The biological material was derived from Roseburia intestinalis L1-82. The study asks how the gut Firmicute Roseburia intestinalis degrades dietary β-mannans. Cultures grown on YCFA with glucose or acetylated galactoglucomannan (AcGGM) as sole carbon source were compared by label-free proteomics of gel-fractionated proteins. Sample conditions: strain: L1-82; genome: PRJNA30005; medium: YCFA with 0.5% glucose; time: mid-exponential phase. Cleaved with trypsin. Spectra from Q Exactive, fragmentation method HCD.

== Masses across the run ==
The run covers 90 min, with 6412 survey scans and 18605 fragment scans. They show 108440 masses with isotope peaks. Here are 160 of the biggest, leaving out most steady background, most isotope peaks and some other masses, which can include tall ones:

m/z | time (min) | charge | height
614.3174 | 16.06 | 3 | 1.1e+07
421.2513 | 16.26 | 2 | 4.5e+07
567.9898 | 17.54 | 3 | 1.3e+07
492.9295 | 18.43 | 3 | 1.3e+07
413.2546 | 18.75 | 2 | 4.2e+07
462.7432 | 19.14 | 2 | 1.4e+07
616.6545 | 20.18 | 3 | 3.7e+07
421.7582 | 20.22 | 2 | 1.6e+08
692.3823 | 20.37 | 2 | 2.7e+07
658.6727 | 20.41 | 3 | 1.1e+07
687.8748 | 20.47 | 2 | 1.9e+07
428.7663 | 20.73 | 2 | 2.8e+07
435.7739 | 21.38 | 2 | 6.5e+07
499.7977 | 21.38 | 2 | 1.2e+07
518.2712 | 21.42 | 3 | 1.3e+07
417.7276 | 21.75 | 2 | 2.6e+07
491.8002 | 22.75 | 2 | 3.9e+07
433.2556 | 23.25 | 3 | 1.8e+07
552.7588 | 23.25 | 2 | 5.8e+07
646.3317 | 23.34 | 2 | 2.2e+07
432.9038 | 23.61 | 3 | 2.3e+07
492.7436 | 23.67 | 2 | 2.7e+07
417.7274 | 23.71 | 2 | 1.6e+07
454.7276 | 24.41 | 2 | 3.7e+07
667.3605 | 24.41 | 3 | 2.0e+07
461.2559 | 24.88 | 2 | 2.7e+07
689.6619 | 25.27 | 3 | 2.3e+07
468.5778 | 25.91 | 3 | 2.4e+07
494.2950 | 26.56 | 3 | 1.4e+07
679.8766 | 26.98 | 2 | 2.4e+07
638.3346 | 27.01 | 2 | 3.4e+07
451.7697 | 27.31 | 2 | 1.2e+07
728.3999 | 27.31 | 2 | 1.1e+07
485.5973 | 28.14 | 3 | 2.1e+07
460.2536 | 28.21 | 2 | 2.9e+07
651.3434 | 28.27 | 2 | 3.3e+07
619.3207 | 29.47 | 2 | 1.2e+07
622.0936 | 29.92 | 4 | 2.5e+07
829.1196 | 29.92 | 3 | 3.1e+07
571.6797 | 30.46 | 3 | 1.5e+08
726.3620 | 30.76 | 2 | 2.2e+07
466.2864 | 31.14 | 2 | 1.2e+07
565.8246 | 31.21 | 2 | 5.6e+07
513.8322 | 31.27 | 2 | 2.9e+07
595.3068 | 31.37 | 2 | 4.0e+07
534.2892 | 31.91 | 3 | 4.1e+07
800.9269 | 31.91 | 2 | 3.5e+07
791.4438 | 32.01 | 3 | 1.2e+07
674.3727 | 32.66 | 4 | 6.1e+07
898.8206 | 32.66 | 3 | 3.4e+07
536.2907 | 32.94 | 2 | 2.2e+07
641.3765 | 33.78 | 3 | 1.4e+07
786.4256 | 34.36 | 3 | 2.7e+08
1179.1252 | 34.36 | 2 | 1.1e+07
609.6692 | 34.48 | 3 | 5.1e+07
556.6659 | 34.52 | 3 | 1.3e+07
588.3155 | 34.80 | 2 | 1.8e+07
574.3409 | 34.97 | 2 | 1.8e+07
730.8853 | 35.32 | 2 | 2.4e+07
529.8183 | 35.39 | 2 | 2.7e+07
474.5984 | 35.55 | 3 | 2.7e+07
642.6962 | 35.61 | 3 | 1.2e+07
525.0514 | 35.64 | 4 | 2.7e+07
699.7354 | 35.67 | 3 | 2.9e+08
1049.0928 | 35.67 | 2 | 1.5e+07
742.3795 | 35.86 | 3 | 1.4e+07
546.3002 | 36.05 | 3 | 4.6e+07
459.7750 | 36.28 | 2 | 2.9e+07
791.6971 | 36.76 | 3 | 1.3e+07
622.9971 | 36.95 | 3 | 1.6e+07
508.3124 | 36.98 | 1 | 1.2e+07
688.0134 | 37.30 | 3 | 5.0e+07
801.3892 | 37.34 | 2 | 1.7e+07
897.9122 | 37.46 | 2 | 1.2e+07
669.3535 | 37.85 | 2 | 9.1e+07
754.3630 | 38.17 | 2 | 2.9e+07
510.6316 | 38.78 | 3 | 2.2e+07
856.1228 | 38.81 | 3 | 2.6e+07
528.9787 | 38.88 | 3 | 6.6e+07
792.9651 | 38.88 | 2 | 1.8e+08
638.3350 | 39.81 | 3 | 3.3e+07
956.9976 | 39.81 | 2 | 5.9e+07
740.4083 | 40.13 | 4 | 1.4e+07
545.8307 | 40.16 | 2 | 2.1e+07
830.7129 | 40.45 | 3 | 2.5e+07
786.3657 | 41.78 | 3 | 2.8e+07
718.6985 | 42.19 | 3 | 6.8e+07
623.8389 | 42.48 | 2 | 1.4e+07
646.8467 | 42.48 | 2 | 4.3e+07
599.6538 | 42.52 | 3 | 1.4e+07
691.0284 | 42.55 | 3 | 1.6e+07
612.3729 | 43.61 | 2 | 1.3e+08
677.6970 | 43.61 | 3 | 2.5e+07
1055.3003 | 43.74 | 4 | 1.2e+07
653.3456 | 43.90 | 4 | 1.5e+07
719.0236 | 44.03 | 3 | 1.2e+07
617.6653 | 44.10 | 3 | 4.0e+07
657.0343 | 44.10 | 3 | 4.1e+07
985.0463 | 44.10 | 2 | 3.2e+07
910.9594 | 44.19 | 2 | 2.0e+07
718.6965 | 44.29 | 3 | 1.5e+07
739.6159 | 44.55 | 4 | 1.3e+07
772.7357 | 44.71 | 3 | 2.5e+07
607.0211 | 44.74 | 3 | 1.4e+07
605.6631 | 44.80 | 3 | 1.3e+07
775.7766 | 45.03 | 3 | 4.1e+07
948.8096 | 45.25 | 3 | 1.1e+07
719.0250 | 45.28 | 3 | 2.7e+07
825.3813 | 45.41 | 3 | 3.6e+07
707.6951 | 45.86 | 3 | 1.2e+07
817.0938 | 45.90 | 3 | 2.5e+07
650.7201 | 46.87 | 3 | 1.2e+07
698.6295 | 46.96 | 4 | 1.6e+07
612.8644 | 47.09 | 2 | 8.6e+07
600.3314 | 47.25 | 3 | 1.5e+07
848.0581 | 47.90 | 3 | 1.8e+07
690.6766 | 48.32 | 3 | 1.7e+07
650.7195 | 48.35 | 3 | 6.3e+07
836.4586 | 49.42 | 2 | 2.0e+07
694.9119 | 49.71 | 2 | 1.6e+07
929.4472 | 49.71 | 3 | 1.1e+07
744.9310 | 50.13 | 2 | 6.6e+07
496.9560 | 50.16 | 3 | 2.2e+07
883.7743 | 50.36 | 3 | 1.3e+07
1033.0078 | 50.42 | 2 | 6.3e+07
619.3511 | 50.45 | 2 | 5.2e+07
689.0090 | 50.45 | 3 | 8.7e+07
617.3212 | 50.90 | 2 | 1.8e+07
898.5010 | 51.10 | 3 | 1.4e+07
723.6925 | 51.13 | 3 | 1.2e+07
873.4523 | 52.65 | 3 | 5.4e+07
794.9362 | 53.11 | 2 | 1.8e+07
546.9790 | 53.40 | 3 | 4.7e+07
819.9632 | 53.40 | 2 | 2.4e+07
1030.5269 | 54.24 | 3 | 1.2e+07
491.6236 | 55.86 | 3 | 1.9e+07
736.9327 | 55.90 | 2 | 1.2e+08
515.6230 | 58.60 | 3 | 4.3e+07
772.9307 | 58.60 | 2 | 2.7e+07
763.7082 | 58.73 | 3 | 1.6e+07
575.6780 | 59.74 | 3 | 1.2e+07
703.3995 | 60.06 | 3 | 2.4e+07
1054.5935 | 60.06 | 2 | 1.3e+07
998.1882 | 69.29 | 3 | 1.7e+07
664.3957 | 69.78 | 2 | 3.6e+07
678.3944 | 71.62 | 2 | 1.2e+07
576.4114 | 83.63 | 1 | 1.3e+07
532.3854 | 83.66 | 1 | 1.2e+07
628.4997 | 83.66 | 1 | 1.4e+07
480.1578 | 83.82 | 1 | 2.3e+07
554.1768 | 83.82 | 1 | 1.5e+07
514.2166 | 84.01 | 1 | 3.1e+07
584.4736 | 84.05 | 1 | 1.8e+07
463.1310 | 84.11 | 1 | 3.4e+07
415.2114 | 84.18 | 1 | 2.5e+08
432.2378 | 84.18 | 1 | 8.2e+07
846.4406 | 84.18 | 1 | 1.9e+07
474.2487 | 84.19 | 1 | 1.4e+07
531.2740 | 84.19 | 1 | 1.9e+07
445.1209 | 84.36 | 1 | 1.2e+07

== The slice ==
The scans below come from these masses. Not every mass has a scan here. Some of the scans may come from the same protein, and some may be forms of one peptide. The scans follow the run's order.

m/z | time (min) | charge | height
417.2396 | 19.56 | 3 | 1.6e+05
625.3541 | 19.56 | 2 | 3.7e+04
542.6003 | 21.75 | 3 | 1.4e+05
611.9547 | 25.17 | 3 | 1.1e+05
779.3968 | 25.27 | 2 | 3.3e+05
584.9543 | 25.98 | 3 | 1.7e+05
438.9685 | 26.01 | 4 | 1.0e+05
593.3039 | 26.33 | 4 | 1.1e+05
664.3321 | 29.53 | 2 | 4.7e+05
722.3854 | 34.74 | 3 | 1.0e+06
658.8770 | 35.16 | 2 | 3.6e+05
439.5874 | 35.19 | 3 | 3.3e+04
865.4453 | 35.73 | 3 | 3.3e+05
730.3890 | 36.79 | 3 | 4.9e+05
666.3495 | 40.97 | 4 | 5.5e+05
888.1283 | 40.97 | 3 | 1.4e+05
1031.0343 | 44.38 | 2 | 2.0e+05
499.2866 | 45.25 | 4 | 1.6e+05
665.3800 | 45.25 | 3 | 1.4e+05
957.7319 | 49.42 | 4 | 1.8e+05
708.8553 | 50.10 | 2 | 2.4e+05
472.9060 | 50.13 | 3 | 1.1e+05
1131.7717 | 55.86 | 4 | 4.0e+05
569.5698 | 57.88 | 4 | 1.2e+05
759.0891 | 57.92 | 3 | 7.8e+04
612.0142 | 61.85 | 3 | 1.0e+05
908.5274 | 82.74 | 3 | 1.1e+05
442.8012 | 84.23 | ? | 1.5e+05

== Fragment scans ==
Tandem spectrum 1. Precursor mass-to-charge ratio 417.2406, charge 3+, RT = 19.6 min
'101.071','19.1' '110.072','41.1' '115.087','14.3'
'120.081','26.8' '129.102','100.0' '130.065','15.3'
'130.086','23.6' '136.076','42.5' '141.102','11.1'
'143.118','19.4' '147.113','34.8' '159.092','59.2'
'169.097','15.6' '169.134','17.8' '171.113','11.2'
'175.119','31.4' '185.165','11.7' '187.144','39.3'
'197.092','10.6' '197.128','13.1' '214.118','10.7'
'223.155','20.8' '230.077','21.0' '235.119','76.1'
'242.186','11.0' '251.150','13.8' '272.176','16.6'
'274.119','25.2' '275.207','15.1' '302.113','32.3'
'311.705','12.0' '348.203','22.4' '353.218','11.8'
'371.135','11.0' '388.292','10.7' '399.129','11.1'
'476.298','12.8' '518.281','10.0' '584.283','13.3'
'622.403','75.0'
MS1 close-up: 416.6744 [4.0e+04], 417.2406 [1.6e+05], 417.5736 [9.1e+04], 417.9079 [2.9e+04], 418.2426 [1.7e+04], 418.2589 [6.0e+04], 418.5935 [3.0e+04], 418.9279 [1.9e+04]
Best hit: VNDWIPHIKK (99%)
Source protein: Alpha amylase, catalytic domain protein (RIL182_03204, C7G758)
Assigned peaks:
110.07 → imm H
129.10 → y1-H2O
130.09 → y1-NH3
147.11 → y1
159.09 → imm W
197.09 → b2-NH3
214.12 → b2
275.21 → y2
311.71 → y5(2+)
348.20 → internal IPH
388.29 → y3
476.30 → internal PHIK
622.40 → y5

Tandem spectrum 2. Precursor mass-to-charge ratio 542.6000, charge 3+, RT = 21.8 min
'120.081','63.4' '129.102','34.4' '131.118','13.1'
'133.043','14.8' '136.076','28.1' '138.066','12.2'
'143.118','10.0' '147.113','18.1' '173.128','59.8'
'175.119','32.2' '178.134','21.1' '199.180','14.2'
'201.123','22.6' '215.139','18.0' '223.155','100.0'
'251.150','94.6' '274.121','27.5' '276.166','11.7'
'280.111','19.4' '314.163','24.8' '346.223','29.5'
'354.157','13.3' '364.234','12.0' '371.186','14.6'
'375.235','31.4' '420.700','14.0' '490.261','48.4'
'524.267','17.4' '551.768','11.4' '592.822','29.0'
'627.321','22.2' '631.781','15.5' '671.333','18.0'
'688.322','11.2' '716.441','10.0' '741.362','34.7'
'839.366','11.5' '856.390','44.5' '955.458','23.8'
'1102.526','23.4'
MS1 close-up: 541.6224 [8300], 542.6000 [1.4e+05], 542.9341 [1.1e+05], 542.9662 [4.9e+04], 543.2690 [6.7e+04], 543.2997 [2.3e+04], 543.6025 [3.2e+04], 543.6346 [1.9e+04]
Best hit: HLLC(cam)FVDNHDVTR (99%)
Source protein: Alpha amylase, catalytic domain protein (RIL182_03204, C7G758)
Assigned peaks:
120.08 → imm F
133.04 → imm C(cam)
173.13 → internal VT-CO
175.12 → y1
201.12 → internal VT
223.16 → a2
251.15 → b2
274.12 → internal LC(cam)
276.17 → y2
314.16 → y5(2+)
346.22 → b3-H2O
364.23 → b3
371.19 → y6(2+)
375.24 → y3
490.26 → y4
524.27 → b4
551.77 → y9(2+)
627.32 → y5
631.78 → y10(2+)
671.33 → b5
688.32 → y11(2+)
741.36 → y6
839.37 → y7-NH3
856.39 → y7
955.46 → y8
1102.53 → y9

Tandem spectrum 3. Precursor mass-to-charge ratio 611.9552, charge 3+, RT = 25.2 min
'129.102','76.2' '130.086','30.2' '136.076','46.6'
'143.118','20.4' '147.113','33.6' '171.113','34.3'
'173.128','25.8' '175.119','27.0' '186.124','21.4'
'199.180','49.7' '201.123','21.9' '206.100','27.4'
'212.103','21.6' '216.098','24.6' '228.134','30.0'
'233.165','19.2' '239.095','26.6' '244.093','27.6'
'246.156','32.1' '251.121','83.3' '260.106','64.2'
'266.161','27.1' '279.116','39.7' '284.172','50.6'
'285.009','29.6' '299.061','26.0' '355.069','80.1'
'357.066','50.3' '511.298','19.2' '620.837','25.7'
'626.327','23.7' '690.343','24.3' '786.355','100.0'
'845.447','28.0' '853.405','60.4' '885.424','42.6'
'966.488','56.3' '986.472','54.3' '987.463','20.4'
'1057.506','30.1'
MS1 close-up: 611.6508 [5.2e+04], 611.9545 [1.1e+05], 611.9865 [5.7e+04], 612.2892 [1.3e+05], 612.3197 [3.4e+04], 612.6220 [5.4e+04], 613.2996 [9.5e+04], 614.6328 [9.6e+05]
Best hit: LGTNEDFATVC(cam)DNLHK (99%)
Source protein: Alpha amylase, catalytic domain protein (RIL182_03204, C7G758)
Assigned peaks:
129.10 → y1-H2O
130.09 → y1-NH3
143.12 → a2
147.11 → y1
171.11 → b2
266.16 → y2-H2O
284.17 → y2
511.30 → y4
626.33 → y5
786.36 → y6
885.42 → y7
986.47 → y8
1057.51 → y9

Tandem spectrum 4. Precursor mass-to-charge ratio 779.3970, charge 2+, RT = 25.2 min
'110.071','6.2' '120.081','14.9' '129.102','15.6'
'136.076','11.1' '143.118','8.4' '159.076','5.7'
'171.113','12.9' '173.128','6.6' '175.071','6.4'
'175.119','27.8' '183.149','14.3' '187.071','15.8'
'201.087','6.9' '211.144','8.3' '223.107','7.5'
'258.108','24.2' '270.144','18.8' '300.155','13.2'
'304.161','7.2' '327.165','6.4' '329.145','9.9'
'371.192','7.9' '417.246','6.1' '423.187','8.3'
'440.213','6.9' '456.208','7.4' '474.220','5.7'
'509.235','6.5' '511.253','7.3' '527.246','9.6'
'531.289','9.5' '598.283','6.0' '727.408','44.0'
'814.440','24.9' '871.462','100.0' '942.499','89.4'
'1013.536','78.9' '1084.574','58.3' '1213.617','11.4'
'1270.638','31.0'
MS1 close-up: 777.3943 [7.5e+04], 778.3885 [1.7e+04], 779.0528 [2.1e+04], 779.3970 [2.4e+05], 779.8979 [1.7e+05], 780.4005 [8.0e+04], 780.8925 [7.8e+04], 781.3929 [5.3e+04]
Best hit: SSIGEAAAGSPVNLER (99%)
Source protein: Riboflavin synthase (ribE, A0AAQ2U831)
Assigned peaks:
143.12 → internal IG-CO
159.08 → internal GE-CO
171.11 → internal IG
175.07 → b2
175.12 → y1
187.07 → internal GE
201.09 → internal EA
258.11 → internal GEA
270.14 → b3-H2O
300.16 → internal IGE
304.16 → y2
327.17 → b4-H2O
329.15 → internal GEAA
371.19 → internal IGEA
417.25 → y3
456.21 → b5-H2O
474.22 → b5
527.25 → b6-H2O
531.29 → y4
598.28 → b7-H2O
727.41 → y6
814.44 → y7
871.46 → y8
942.50 → y9
1013.54 → y10
1084.57 → y11
1213.62 → y12
1270.64 → y13

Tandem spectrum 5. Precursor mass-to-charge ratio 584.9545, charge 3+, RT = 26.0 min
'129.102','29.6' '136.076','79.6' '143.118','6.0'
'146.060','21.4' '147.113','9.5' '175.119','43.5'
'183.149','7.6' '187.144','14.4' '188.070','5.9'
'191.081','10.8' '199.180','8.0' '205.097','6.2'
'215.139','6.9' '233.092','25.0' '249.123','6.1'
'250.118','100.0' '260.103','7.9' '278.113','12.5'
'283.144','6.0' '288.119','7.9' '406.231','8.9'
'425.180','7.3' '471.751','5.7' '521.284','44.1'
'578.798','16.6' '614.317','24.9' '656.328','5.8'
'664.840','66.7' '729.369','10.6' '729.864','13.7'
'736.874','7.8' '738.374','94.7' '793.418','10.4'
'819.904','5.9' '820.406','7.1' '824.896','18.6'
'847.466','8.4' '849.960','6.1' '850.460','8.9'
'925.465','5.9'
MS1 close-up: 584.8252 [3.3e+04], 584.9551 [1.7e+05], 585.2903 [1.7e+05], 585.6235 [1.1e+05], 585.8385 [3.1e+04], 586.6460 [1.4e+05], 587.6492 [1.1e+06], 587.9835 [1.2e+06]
Best hit: NYFTADVMHETLRR (99%)
Source protein: Riboflavin synthase (ribE, A0AAQ2U831)
Assigned peaks:
136.08 → imm Y
175.12 → y1
187.14 → internal TL-CO
215.14 → internal TL
249.12 → internal FT
250.12 → a2
260.10 → b2-H2O
278.11 → b2
288.12 → internal TAD
406.23 → y6(2+)
425.18 → b3
471.75 → y7(2+)
521.28 → y8(2+)
578.80 → y9(2+)
614.32 → y10(2+)
656.33 → y11-NH3(2+)
664.84 → y11(2+)
729.37 → y12-H2O(2+)
729.86 → y12-NH3(2+)
738.37 → y12(2+)
819.90 → y13(2+)
820.41 → y13(2+) isotope
925.47 → y7-NH3

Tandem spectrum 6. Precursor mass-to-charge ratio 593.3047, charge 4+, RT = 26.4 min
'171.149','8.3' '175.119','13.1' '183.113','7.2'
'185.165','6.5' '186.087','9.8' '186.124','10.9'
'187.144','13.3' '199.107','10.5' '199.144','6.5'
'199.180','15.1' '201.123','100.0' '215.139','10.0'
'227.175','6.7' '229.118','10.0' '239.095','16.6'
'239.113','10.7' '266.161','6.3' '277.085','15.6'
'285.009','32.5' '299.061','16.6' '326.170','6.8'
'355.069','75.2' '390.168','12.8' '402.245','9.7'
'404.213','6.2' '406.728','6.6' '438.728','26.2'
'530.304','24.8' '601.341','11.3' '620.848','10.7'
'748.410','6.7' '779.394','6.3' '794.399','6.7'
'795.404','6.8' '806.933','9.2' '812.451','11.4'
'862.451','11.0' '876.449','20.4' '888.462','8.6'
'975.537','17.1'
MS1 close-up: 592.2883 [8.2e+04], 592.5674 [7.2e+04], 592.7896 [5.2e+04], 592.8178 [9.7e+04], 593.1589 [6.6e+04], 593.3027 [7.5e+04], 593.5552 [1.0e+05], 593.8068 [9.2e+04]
Best hit: DIQTHYGSLDHKLNFAQNLR (99%)
Source protein: HD domain protein (RIL182_00630, C7G585)
Assigned peaks:
175.12 → y1
201.12 → a2
229.12 → b2
402.25 → y3
530.30 → y4
601.34 → y5
620.85 → y10(2+)
748.41 → y6
806.93 → y14(2+)
862.45 → y7
888.46 → y15(2+)
975.54 → y8

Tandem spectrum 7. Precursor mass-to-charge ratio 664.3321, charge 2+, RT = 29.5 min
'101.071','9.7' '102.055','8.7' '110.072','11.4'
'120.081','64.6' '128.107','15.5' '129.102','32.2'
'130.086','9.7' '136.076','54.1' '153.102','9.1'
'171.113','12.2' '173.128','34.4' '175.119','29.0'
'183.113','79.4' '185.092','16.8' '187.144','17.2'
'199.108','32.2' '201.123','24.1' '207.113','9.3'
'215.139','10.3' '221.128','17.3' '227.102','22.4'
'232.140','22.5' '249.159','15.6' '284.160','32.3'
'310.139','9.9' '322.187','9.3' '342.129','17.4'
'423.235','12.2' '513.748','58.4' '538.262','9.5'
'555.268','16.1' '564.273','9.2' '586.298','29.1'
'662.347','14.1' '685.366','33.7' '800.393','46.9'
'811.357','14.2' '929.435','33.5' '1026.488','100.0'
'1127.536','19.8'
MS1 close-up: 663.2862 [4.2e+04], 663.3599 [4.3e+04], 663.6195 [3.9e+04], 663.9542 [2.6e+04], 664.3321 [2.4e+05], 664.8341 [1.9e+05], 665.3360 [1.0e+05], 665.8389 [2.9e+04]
Best hit: VTTPEDVYTFR (99%)
Source protein: Putative 2-C-methyl-D-erythritol 4-phosphate cytidylyltransferase (tarI, C7G9G5)
Assigned peaks:
102.06 → imm E
120.08 → imm F
136.08 → imm Y
171.11 → internal TP-CO
173.13 → a2
175.12 → y1
183.11 → b2-H2O
199.11 → internal TP
201.12 → b2
227.10 → internal PE
284.16 → b3-H2O
322.19 → y2
342.13 → internal PED
423.24 → y3
513.75 → y8(2+)
555.27 → y9-H2O(2+)
564.27 → y9(2+)
586.30 → y4
685.37 → y5
800.39 → y6
929.44 → y7
1026.49 → y8
1127.54 → y9

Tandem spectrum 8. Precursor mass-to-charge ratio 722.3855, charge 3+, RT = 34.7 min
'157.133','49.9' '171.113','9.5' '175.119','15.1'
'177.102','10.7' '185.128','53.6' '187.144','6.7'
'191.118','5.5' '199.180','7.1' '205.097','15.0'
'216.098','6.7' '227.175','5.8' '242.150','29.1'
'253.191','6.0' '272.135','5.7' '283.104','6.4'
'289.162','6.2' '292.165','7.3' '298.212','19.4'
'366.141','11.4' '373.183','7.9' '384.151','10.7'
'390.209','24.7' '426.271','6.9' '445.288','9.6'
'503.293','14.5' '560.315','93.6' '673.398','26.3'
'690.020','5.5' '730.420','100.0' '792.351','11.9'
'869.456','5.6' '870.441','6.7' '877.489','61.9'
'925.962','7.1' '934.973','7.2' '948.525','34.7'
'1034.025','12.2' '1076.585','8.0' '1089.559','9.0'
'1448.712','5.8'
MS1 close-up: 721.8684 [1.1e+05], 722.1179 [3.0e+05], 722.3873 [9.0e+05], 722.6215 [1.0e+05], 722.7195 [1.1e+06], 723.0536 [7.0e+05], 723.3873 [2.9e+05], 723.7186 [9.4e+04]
Best hit: ALLQYKENEQAFGLGITNR (99%)
Source protein: Putative 2-C-methyl-D-erythritol 4-phosphate cytidylyltransferase (tarI, C7G9G5)
Assigned peaks:
157.13 → a2
171.11 → internal GL
175.12 → y1
177.10 → internal FG-CO
185.13 → b2
199.18 → internal LL-CO
205.10 → internal FG
216.10 → internal TN
227.18 → internal LL
242.15 → internal LQ
272.14 → y2-NH3
289.16 → y2
292.17 → internal YK
298.21 → b3
373.18 → y3-NH3
390.21 → y3
426.27 → b4
503.29 → y4
560.32 → y5
673.40 → y6
730.42 → y7
870.44 → y15(2+)
877.49 → y8
925.96 → y16-NH3(2+)
948.53 → y9
1076.59 → y10
1089.56 → b9
1448.71 → y13

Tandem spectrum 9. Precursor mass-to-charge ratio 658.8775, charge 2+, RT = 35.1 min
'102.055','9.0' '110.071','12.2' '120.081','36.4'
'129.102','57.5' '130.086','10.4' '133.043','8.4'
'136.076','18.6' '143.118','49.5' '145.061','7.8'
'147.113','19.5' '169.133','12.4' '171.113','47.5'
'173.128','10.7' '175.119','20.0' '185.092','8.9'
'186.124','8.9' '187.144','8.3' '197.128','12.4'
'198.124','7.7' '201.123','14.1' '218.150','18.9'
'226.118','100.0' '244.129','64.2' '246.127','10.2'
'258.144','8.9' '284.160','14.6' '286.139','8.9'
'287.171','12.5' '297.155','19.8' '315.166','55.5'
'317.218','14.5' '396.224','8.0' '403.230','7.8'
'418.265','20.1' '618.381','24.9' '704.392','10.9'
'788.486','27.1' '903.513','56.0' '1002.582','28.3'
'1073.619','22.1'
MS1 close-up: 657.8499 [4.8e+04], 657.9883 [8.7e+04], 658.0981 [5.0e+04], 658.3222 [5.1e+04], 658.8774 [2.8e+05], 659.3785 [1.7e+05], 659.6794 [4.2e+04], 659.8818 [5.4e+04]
Best hit: GSVAVDGISLTVAK (99%)
Source protein: Riboflavin synthase (ribE, A0AAQ2U831)
Assigned peaks:
129.10 → y1-H2O
130.09 → y1-NH3
143.12 → internal VA-CO
145.06 → b2
147.11 → y1
171.11 → internal VA
201.12 → y2-NH3
218.15 → y2
226.12 → b3-H2O
244.13 → b3
258.14 → internal SVA
286.14 → internal AVD
287.17 → a4
297.16 → b4-H2O
315.17 → b4
317.22 → y3
396.22 → b5-H2O
418.27 → y4
618.38 → y6
788.49 → y8
903.51 → y9
1002.58 → y10
1073.62 → y11

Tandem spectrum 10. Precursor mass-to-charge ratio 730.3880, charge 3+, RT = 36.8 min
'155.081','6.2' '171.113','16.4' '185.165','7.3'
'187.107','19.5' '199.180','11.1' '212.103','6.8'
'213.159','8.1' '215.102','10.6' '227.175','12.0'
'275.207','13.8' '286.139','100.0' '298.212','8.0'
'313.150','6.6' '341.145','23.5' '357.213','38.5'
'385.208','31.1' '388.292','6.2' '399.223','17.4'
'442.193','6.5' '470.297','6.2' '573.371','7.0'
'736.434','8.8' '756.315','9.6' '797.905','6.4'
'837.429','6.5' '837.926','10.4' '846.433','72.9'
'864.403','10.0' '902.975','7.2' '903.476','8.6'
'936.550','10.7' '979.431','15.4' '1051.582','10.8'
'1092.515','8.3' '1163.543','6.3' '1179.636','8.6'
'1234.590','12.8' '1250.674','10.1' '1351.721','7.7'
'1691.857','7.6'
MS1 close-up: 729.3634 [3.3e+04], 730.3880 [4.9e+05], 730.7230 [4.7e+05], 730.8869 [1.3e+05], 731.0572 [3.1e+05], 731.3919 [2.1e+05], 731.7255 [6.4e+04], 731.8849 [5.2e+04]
Best hit: VADVIPGGETAQDSIYNALKK (99%)
Source protein: Putative 2-C-methyl-D-erythritol 4-phosphate cytidylyltransferase (tarI, C7G9G5)
Assigned peaks:
155.08 → internal PG
171.11 → b2
185.17 → internal VI-CO
187.11 → internal DV-CO
212.10 → internal PGG
213.16 → internal VI
215.10 → internal DV
275.21 → y2
286.14 → b3
341.15 → internal PGGE
357.21 → a4
385.21 → b4
388.29 → y3
399.22 → internal ADVI
442.19 → internal PGGET
573.37 → y5
736.43 → y6
797.91 → y15(2+)
837.43 → y16-H2O(2+)
837.93 → y16-NH3(2+)
846.43 → y16(2+)
902.98 → y17(2+)
903.48 → y17(2+) isotope
936.55 → y8
1051.58 → y9
1179.64 → y10
1250.67 → y11
1351.72 → y12
1691.86 → y16
Probably mixed in: ILAALDGDITDSTR (2+), giving b2 227.18, b3 298.21, y8 864.40, y9 979.43, y10 1092.52, y12 1234.59

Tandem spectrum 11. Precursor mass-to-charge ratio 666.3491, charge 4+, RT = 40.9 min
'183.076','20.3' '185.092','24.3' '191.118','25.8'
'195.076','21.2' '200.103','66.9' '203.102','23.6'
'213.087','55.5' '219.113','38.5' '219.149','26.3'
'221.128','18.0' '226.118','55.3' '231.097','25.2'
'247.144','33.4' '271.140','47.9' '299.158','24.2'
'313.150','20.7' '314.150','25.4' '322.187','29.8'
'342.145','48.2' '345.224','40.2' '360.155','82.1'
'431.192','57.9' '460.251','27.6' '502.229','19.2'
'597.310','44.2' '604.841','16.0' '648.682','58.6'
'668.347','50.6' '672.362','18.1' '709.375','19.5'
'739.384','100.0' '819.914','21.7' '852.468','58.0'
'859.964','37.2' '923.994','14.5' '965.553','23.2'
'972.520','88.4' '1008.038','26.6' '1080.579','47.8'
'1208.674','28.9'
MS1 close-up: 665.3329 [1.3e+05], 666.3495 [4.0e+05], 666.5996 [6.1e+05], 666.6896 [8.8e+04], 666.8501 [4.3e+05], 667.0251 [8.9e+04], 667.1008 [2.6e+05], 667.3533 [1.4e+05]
Best hit: ETFAAQAPQSFYLKDIIAAHDAVR (99%)
Source protein: Putative 2-C-methyl-D-erythritol 4-phosphate cytidylyltransferase (tarI, C7G9G5)
Assigned peaks:
191.12 → internal FA-CO
200.10 → internal AQ
203.10 → a2
213.09 → b2-H2O
219.11 → internal FA
226.12 → internal PQ
231.10 → b2
271.14 → internal AAQ
299.16 → y5(2+)
313.15 → internal PQS
345.22 → y3
360.16 → b3-H2O
431.19 → b4-H2O
460.25 → y4
502.23 → b5-H2O
597.31 → y5
604.84 → y11(2+)
648.68 → y17(3+)
668.35 → y6
672.36 → y18(3+)
739.38 → y7
852.47 → y8
859.96 → y15(2+)
923.99 → y16(2+)
965.55 → y9
972.52 → y17(2+)
1008.04 → y18(2+)
1080.58 → y10
1208.67 → y11

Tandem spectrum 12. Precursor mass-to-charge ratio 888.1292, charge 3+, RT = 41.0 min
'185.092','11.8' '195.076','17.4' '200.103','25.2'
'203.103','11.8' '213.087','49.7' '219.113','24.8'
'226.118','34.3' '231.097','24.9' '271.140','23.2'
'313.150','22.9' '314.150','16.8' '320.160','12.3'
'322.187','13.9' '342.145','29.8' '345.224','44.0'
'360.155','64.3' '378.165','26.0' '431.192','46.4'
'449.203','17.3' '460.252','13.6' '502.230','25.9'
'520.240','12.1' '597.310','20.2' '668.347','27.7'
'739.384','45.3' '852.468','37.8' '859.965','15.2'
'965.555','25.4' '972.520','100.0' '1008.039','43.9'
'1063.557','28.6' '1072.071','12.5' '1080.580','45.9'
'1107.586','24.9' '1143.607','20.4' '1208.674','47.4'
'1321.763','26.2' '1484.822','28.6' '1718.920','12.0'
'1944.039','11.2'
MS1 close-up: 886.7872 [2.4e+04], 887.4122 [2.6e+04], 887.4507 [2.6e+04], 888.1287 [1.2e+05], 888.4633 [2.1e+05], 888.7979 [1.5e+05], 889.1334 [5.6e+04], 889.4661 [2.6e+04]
Same neutral mass as scan 11, in a different charge state and at about the same time. Recurring here: scan 11's y7, y8, y9, y10, y11, y15(2+), y17(2+) and y18(2+).
Best hit: ETFAAQAPQSFYLKDIIAAHDAVR (99%)
Source protein: Putative 2-C-methyl-D-erythritol 4-phosphate cytidylyltransferase (tarI, C7G9G5)
Assigned peaks:
200.10 → internal AQ
203.10 → a2
213.09 → b2-H2O
219.11 → internal FA
226.12 → internal PQ
231.10 → b2
271.14 → internal AAQ
313.15 → internal PQS
320.16 → internal TFA
345.22 → y3
360.16 → b3-H2O
378.17 → b3
431.19 → b4-H2O
449.20 → b4
460.25 → y4
502.23 → b5-H2O
520.24 → b5
597.31 → y5
668.35 → y6
739.38 → y7
852.47 → y8
859.97 → y15(2+)
965.56 → y9
972.52 → y17(2+)
1008.04 → y18(2+)
1063.56 → y10-NH3
1072.07 → y19(2+)
1080.58 → y10
1107.59 → y20(2+)
1208.67 → y11
1321.76 → y12
1484.82 → y13
1718.92 → y15
1944.04 → y17

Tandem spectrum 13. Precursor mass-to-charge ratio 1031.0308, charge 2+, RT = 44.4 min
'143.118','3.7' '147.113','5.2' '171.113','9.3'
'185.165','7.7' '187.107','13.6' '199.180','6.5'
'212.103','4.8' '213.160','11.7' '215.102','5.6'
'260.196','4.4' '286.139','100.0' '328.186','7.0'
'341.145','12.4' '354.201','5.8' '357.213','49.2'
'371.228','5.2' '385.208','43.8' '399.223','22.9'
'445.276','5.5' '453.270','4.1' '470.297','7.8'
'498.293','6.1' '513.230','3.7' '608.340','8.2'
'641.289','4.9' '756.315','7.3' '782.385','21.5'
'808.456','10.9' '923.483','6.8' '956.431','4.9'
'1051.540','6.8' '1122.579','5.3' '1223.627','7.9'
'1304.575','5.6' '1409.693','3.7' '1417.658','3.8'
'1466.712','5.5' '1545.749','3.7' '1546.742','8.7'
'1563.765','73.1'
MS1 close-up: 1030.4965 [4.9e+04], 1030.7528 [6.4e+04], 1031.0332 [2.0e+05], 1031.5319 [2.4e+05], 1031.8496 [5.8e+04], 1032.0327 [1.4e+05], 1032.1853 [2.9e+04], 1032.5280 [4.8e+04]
Against scan 10, this peptide measures about 128.10 Da lighter. Recurring here: that scan's b2, b3 and b4. Moved by the same mass: scan 10's y2 to 147.11 (y1 here), y3 to 260.20 (y2 here), y5 to 445.28 (y4 here), y6 to 608.34 (y5 here), y8 to 808.46 (y7 here).
Best hit: VADVIPGGETAQDSIYNALK (99%)
Source protein: Putative 2-C-methyl-D-erythritol 4-phosphate cytidylyltransferase (tarI, C7G9G5)
Assigned peaks:
143.12 → a2
147.11 → y1
171.11 → b2
185.17 → internal VI-CO
187.11 → internal DV-CO
212.10 → internal PGG
213.16 → internal VI
215.10 → internal DV
260.20 → y2
286.14 → b3
328.19 → internal DVI
341.15 → internal PGGE
357.21 → a4
385.21 → b4
399.22 → internal ADVI
445.28 → y4
470.30 → a5
498.29 → b5
513.23 → internal PGGETA
608.34 → y5
782.39 → y15(2+)
808.46 → y7
923.48 → y8
1051.54 → y9
1122.58 → y10
1223.63 → y11
1409.69 → y13
1466.71 → y14
1545.75 → y15-H2O
1546.74 → y15-NH3
1563.77 → y15

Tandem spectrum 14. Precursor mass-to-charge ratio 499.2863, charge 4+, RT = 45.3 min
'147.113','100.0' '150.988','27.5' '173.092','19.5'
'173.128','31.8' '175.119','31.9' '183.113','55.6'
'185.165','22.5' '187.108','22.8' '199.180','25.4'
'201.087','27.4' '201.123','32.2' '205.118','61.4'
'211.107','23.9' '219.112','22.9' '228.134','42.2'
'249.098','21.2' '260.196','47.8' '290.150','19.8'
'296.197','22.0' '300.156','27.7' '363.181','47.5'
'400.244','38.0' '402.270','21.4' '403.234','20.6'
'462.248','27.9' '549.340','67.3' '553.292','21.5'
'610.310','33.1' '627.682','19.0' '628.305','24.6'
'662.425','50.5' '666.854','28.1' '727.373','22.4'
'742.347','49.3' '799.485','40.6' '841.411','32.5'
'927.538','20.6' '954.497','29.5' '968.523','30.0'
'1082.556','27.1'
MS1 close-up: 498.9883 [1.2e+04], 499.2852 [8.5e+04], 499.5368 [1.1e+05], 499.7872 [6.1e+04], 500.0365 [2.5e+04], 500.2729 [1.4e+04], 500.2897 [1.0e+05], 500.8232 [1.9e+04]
Best hit: LNLRNEDVIQHIFAAIK (99%)
Source protein: Alpha amylase, catalytic domain protein (RIL182_03204, C7G758)
Assigned peaks:
147.11 → y1
211.11 → b2-NH3
228.13 → b2
260.20 → y2
290.15 → internal FAA
400.24 → y7(2+)
402.27 → y4
403.23 → internal IFAA
549.34 → y5
627.68 → y16(3+)
662.43 → y6
666.85 → b11(2+)
799.49 → y7
927.54 → y8
954.50 → b8

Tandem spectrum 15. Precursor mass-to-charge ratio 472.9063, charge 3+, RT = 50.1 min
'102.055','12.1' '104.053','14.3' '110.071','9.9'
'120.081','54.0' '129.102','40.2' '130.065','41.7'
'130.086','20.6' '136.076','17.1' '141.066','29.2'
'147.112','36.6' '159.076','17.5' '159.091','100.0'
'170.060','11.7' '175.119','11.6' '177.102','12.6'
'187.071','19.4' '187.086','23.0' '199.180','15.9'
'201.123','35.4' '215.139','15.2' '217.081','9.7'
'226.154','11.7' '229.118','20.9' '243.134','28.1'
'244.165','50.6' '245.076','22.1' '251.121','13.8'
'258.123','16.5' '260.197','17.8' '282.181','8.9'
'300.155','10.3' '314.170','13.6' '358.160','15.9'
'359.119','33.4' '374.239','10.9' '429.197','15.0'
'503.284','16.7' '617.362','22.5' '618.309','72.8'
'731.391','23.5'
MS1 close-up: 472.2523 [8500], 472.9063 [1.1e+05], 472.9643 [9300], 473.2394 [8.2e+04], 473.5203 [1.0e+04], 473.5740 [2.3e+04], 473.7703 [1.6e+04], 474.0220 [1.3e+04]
Best hit: ADIEAWIDENLK (99%)
Source protein: Thioredoxin (trxA_1, C7G5M0)
Assigned peaks:
102.06 → imm E
129.10 → y1-H2O
130.09 → y1-NH3
147.11 → y1
159.08 → a2
159.09 → imm W
187.07 → b2
260.20 → y2
300.16 → b3
314.17 → internal IEA
358.16 → internal DIE
359.12 → internal DEN
374.24 → y3
429.20 → b4
503.28 → y4
618.31 → y5
731.39 → y6

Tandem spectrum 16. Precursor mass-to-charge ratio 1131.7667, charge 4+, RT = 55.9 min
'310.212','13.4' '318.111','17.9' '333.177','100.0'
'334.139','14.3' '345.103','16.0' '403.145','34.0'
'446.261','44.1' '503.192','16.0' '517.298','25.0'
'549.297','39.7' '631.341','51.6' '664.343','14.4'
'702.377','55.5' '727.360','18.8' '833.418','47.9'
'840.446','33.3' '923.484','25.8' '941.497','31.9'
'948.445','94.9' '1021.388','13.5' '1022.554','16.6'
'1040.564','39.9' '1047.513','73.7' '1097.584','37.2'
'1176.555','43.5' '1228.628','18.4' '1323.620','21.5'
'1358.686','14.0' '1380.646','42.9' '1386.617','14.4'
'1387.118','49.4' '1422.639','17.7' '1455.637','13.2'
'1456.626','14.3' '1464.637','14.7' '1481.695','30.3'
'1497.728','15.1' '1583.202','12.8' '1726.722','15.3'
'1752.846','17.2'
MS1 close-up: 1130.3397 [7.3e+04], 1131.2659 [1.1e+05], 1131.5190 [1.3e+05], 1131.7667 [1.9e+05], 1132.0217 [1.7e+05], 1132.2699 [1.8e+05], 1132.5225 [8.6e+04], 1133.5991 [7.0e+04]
Best hit: no reliable match

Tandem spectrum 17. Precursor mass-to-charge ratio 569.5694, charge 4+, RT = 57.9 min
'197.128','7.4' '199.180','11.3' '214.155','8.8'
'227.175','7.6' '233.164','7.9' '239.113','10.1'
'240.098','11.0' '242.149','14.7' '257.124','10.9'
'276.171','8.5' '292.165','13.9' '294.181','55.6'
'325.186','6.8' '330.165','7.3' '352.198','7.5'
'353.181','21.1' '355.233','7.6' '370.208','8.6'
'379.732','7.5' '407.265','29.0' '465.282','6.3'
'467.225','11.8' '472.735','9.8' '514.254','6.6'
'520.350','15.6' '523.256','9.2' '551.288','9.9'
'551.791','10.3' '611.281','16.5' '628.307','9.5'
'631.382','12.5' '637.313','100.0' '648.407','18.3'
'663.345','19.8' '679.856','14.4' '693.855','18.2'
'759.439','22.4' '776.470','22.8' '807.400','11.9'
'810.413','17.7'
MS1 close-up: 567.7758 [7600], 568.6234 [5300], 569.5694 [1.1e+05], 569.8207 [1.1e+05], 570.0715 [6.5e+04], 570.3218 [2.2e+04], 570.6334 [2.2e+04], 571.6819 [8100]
Best hit: GDYKFPVHTLDIIQQIIFK (99%)
Source protein: HD domain protein (RIL182_00630, C7G585)
Assigned peaks:
197.13 → internal PV
199.18 → internal II-CO
214.16 → internal IQ-CO
227.18 → internal II
239.11 → internal HT
242.15 → internal IQ
257.12 → internal QQ
276.17 → y2-H2O
292.17 → internal YK
294.18 → y2
330.17 → internal TLD
352.20 → internal HTL
355.23 → internal IIQ
370.21 → internal IQQ
407.27 → y3
467.23 → internal HTLD
472.74 → b8(2+)
514.25 → b9-H2O(2+)
520.35 → y4
523.26 → b9(2+)
611.28 → b5
628.31 → b11-H2O(2+)
631.38 → y5-NH3
637.31 → b11(2+)
648.41 → y5
663.35 → internal PVHTLD
693.86 → b12(2+)
759.44 → y6-NH3
776.47 → y6
807.40 → b7

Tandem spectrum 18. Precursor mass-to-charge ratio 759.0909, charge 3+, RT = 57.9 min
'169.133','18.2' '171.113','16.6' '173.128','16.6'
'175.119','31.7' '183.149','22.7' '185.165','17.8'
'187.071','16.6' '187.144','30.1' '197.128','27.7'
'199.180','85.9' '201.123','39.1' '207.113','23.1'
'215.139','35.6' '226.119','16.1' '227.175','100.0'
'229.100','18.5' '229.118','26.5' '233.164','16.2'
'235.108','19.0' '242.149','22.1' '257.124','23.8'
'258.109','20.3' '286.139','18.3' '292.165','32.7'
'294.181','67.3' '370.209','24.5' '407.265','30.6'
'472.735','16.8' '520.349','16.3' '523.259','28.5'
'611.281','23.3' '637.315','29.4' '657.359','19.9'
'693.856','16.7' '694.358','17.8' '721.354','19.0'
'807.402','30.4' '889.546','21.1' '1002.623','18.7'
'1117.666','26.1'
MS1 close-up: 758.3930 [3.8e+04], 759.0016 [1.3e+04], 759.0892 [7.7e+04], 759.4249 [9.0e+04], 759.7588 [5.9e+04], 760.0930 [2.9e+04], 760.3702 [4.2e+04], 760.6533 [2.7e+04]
Same neutral mass as scan 17, in a different charge state and at about the same time. Recurring here: scan 17's b7, b8(2+), b9(2+), b11(2+), b12(2+), y2, y3 and y4.
Best hit: GDYKFPVHTLDIIQQIIFK (99%)
Source protein: HD domain protein (RIL182_00630, C7G585)
Assigned peaks:
294.18 → y2
370.21 → internal IQQ
407.27 → y3
472.74 → b8(2+)
520.35 → y4
523.26 → b9(2+)
611.28 → b5
637.32 → b11(2+)
693.86 → b12(2+)
694.36 → b12(2+) isotope
807.40 → b7
889.55 → y7
1117.67 → y9

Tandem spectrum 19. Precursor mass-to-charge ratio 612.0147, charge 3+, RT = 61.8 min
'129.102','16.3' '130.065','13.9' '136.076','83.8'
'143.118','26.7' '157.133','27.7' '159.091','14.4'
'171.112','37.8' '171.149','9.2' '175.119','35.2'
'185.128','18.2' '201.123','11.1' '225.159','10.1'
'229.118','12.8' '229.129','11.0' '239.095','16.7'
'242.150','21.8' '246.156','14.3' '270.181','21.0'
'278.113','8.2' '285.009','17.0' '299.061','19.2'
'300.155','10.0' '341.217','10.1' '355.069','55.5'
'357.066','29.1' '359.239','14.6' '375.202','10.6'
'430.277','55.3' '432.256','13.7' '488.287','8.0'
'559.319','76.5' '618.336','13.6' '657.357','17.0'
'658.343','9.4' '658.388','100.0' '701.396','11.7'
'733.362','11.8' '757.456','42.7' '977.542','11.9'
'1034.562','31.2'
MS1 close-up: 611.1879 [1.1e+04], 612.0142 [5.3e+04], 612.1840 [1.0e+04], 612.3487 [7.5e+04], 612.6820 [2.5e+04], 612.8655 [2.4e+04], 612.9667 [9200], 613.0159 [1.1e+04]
Best hit: VAVFGIGGVGGYVVEALAR (99%)
Source protein: ThiF family protein (tcdA, C7GBN3)
Assigned peaks:
136.08 → imm Y
143.12 → a2
157.13 → internal AL-CO
171.11 → b2
175.12 → y1
185.13 → internal AL
201.12 → internal VE-CO
229.12 → internal VE
229.13 → y2-NH3
246.16 → y2
270.18 → b3
278.11 → internal GGY
300.16 → internal VEA
359.24 → y3
375.20 → internal AVFG
430.28 → y4
559.32 → y5
658.39 → y6
701.40 → b8
757.46 → y7
977.54 → y9
1034.56 → y10

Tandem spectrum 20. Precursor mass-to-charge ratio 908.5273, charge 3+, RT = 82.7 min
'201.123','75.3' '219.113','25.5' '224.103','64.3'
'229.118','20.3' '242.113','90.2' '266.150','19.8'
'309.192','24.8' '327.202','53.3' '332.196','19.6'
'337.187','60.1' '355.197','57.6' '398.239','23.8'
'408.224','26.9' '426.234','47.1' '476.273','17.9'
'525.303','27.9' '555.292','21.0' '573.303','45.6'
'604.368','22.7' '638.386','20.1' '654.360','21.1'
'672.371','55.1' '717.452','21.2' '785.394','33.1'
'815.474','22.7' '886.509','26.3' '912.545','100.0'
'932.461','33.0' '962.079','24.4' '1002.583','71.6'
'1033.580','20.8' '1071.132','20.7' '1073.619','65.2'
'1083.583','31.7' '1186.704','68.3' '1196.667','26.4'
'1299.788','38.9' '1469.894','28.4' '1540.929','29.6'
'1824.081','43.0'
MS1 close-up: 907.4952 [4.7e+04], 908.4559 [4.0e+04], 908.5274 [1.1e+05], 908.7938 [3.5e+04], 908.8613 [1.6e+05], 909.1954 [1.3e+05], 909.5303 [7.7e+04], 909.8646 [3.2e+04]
Best hit: DIPGSIAFVPSVAGLILAGEVIKDLTK (99%)
Source protein: ThiF family protein (tcdA, C7GBN3)
Assigned peaks:
201.12 → a2
219.11 → internal AF
224.10 → internal PGS-H2O
229.12 → b2
242.11 → internal PGS
332.20 → internal IAF
355.20 → internal IPGS
426.23 → internal PGSIA
476.27 → y4
525.30 → internal PSVAGL
573.30 → internal PGSIAF
604.37 → y5
717.45 → y6
912.55 → y18(2+)
962.08 → y19(2+)
1002.58 → y9
1071.13 → y21(2+)
1073.62 → y10
1186.70 → y11
1299.79 → y12
1469.89 → y14
1540.93 → y15
1824.08 → y18

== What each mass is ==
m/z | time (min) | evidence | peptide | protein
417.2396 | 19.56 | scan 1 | VNDWIPHIKK | Alpha amylase, catalytic domain protein (C7G758)
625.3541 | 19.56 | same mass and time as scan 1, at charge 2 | VNDWIPHIKK | Alpha amylase, catalytic domain protein (C7G758)
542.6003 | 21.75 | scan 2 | HLLC(cam)FVDNHDVTR | Alpha amylase, catalytic domain protein (C7G758)
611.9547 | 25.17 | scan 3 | LGTNEDFATVC(cam)DNLHK | Alpha amylase, catalytic domain protein (C7G758)
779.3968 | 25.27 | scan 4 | SSIGEAAAGSPVNLER | ribE
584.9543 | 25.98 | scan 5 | NYFTADVMHETLRR | ribE
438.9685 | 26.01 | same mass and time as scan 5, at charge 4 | NYFTADVMHETLRR | ribE
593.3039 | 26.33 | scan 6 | DIQTHYGSLDHKLNFAQNLR | HD domain protein (C7G585)
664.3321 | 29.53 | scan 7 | VTTPEDVYTFR | tarI
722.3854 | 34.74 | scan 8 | ALLQYKENEQAFGLGITNR | tarI
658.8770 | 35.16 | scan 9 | GSVAVDGISLTVAK | ribE
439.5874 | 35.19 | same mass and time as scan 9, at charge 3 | GSVAVDGISLTVAK | ribE
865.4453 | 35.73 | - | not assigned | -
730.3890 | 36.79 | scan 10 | VADVIPGGETAQDSIYNALKK | tarI
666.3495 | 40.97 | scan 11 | ETFAAQAPQSFYLKDIIAAHDAVR | tarI
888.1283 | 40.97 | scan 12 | ETFAAQAPQSFYLKDIIAAHDAVR | tarI
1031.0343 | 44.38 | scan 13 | VADVIPGGETAQDSIYNALK | tarI
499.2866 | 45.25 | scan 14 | LNLRNEDVIQHIFAAIK | Alpha amylase, catalytic domain protein (C7G758)
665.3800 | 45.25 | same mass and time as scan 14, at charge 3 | LNLRNEDVIQHIFAAIK | Alpha amylase, catalytic domain protein (C7G758)
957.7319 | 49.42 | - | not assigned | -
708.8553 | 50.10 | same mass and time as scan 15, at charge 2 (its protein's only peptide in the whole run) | ADIEAWIDENLK | Thioredoxin (C7G5M0) (rests on one peptide)
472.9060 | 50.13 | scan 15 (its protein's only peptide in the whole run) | ADIEAWIDENLK | Thioredoxin (C7G5M0) (rests on one peptide)
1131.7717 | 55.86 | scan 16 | not assigned | -
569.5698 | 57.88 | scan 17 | GDYKFPVHTLDIIQQIIFK | HD domain protein (C7G585)
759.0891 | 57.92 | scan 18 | GDYKFPVHTLDIIQQIIFK | HD domain protein (C7G585)
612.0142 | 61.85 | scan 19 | VAVFGIGGVGGYVVEALAR | tcdA
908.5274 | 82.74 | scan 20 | DIPGSIAFVPSVAGLILAGEVIKDLTK | tcdA
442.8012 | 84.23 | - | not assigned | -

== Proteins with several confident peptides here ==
- Scans 1, 2, 3 and 14: 4 peptides of Alpha amylase, catalytic domain protein (RIL182_03204, C7G758). These scans cover residues 34-43, 74-89, 154-170 and 272-284 of its 436 residues.
- Scans 4, 5 and 9: 3 peptides of Riboflavin synthase (ribE, A0AAQ2U831). These scans cover residues 56-85 and 136-149 of its 215 residues.
- Scans 6, 17 and 18: 2 peptides of HD domain protein (RIL182_00630, C7G585). These scans cover residues 102-121 and 204-222 of its 431 residues.
- Scans 7, 8, 10, 11, 12 and 13: 5 peptides of Putative 2-C-methyl-D-erythritol 4-phosphate cytidylyltransferase (tarI, C7G9G5). These scans cover residues 72-92, 158-181 and 216-245 of its 253 residues.
- Scans 19 and 20: 2 peptides of ThiF family protein (tcdA, C7GBN3). These scans cover residues 25-43 and 224-250 of its 250 residues.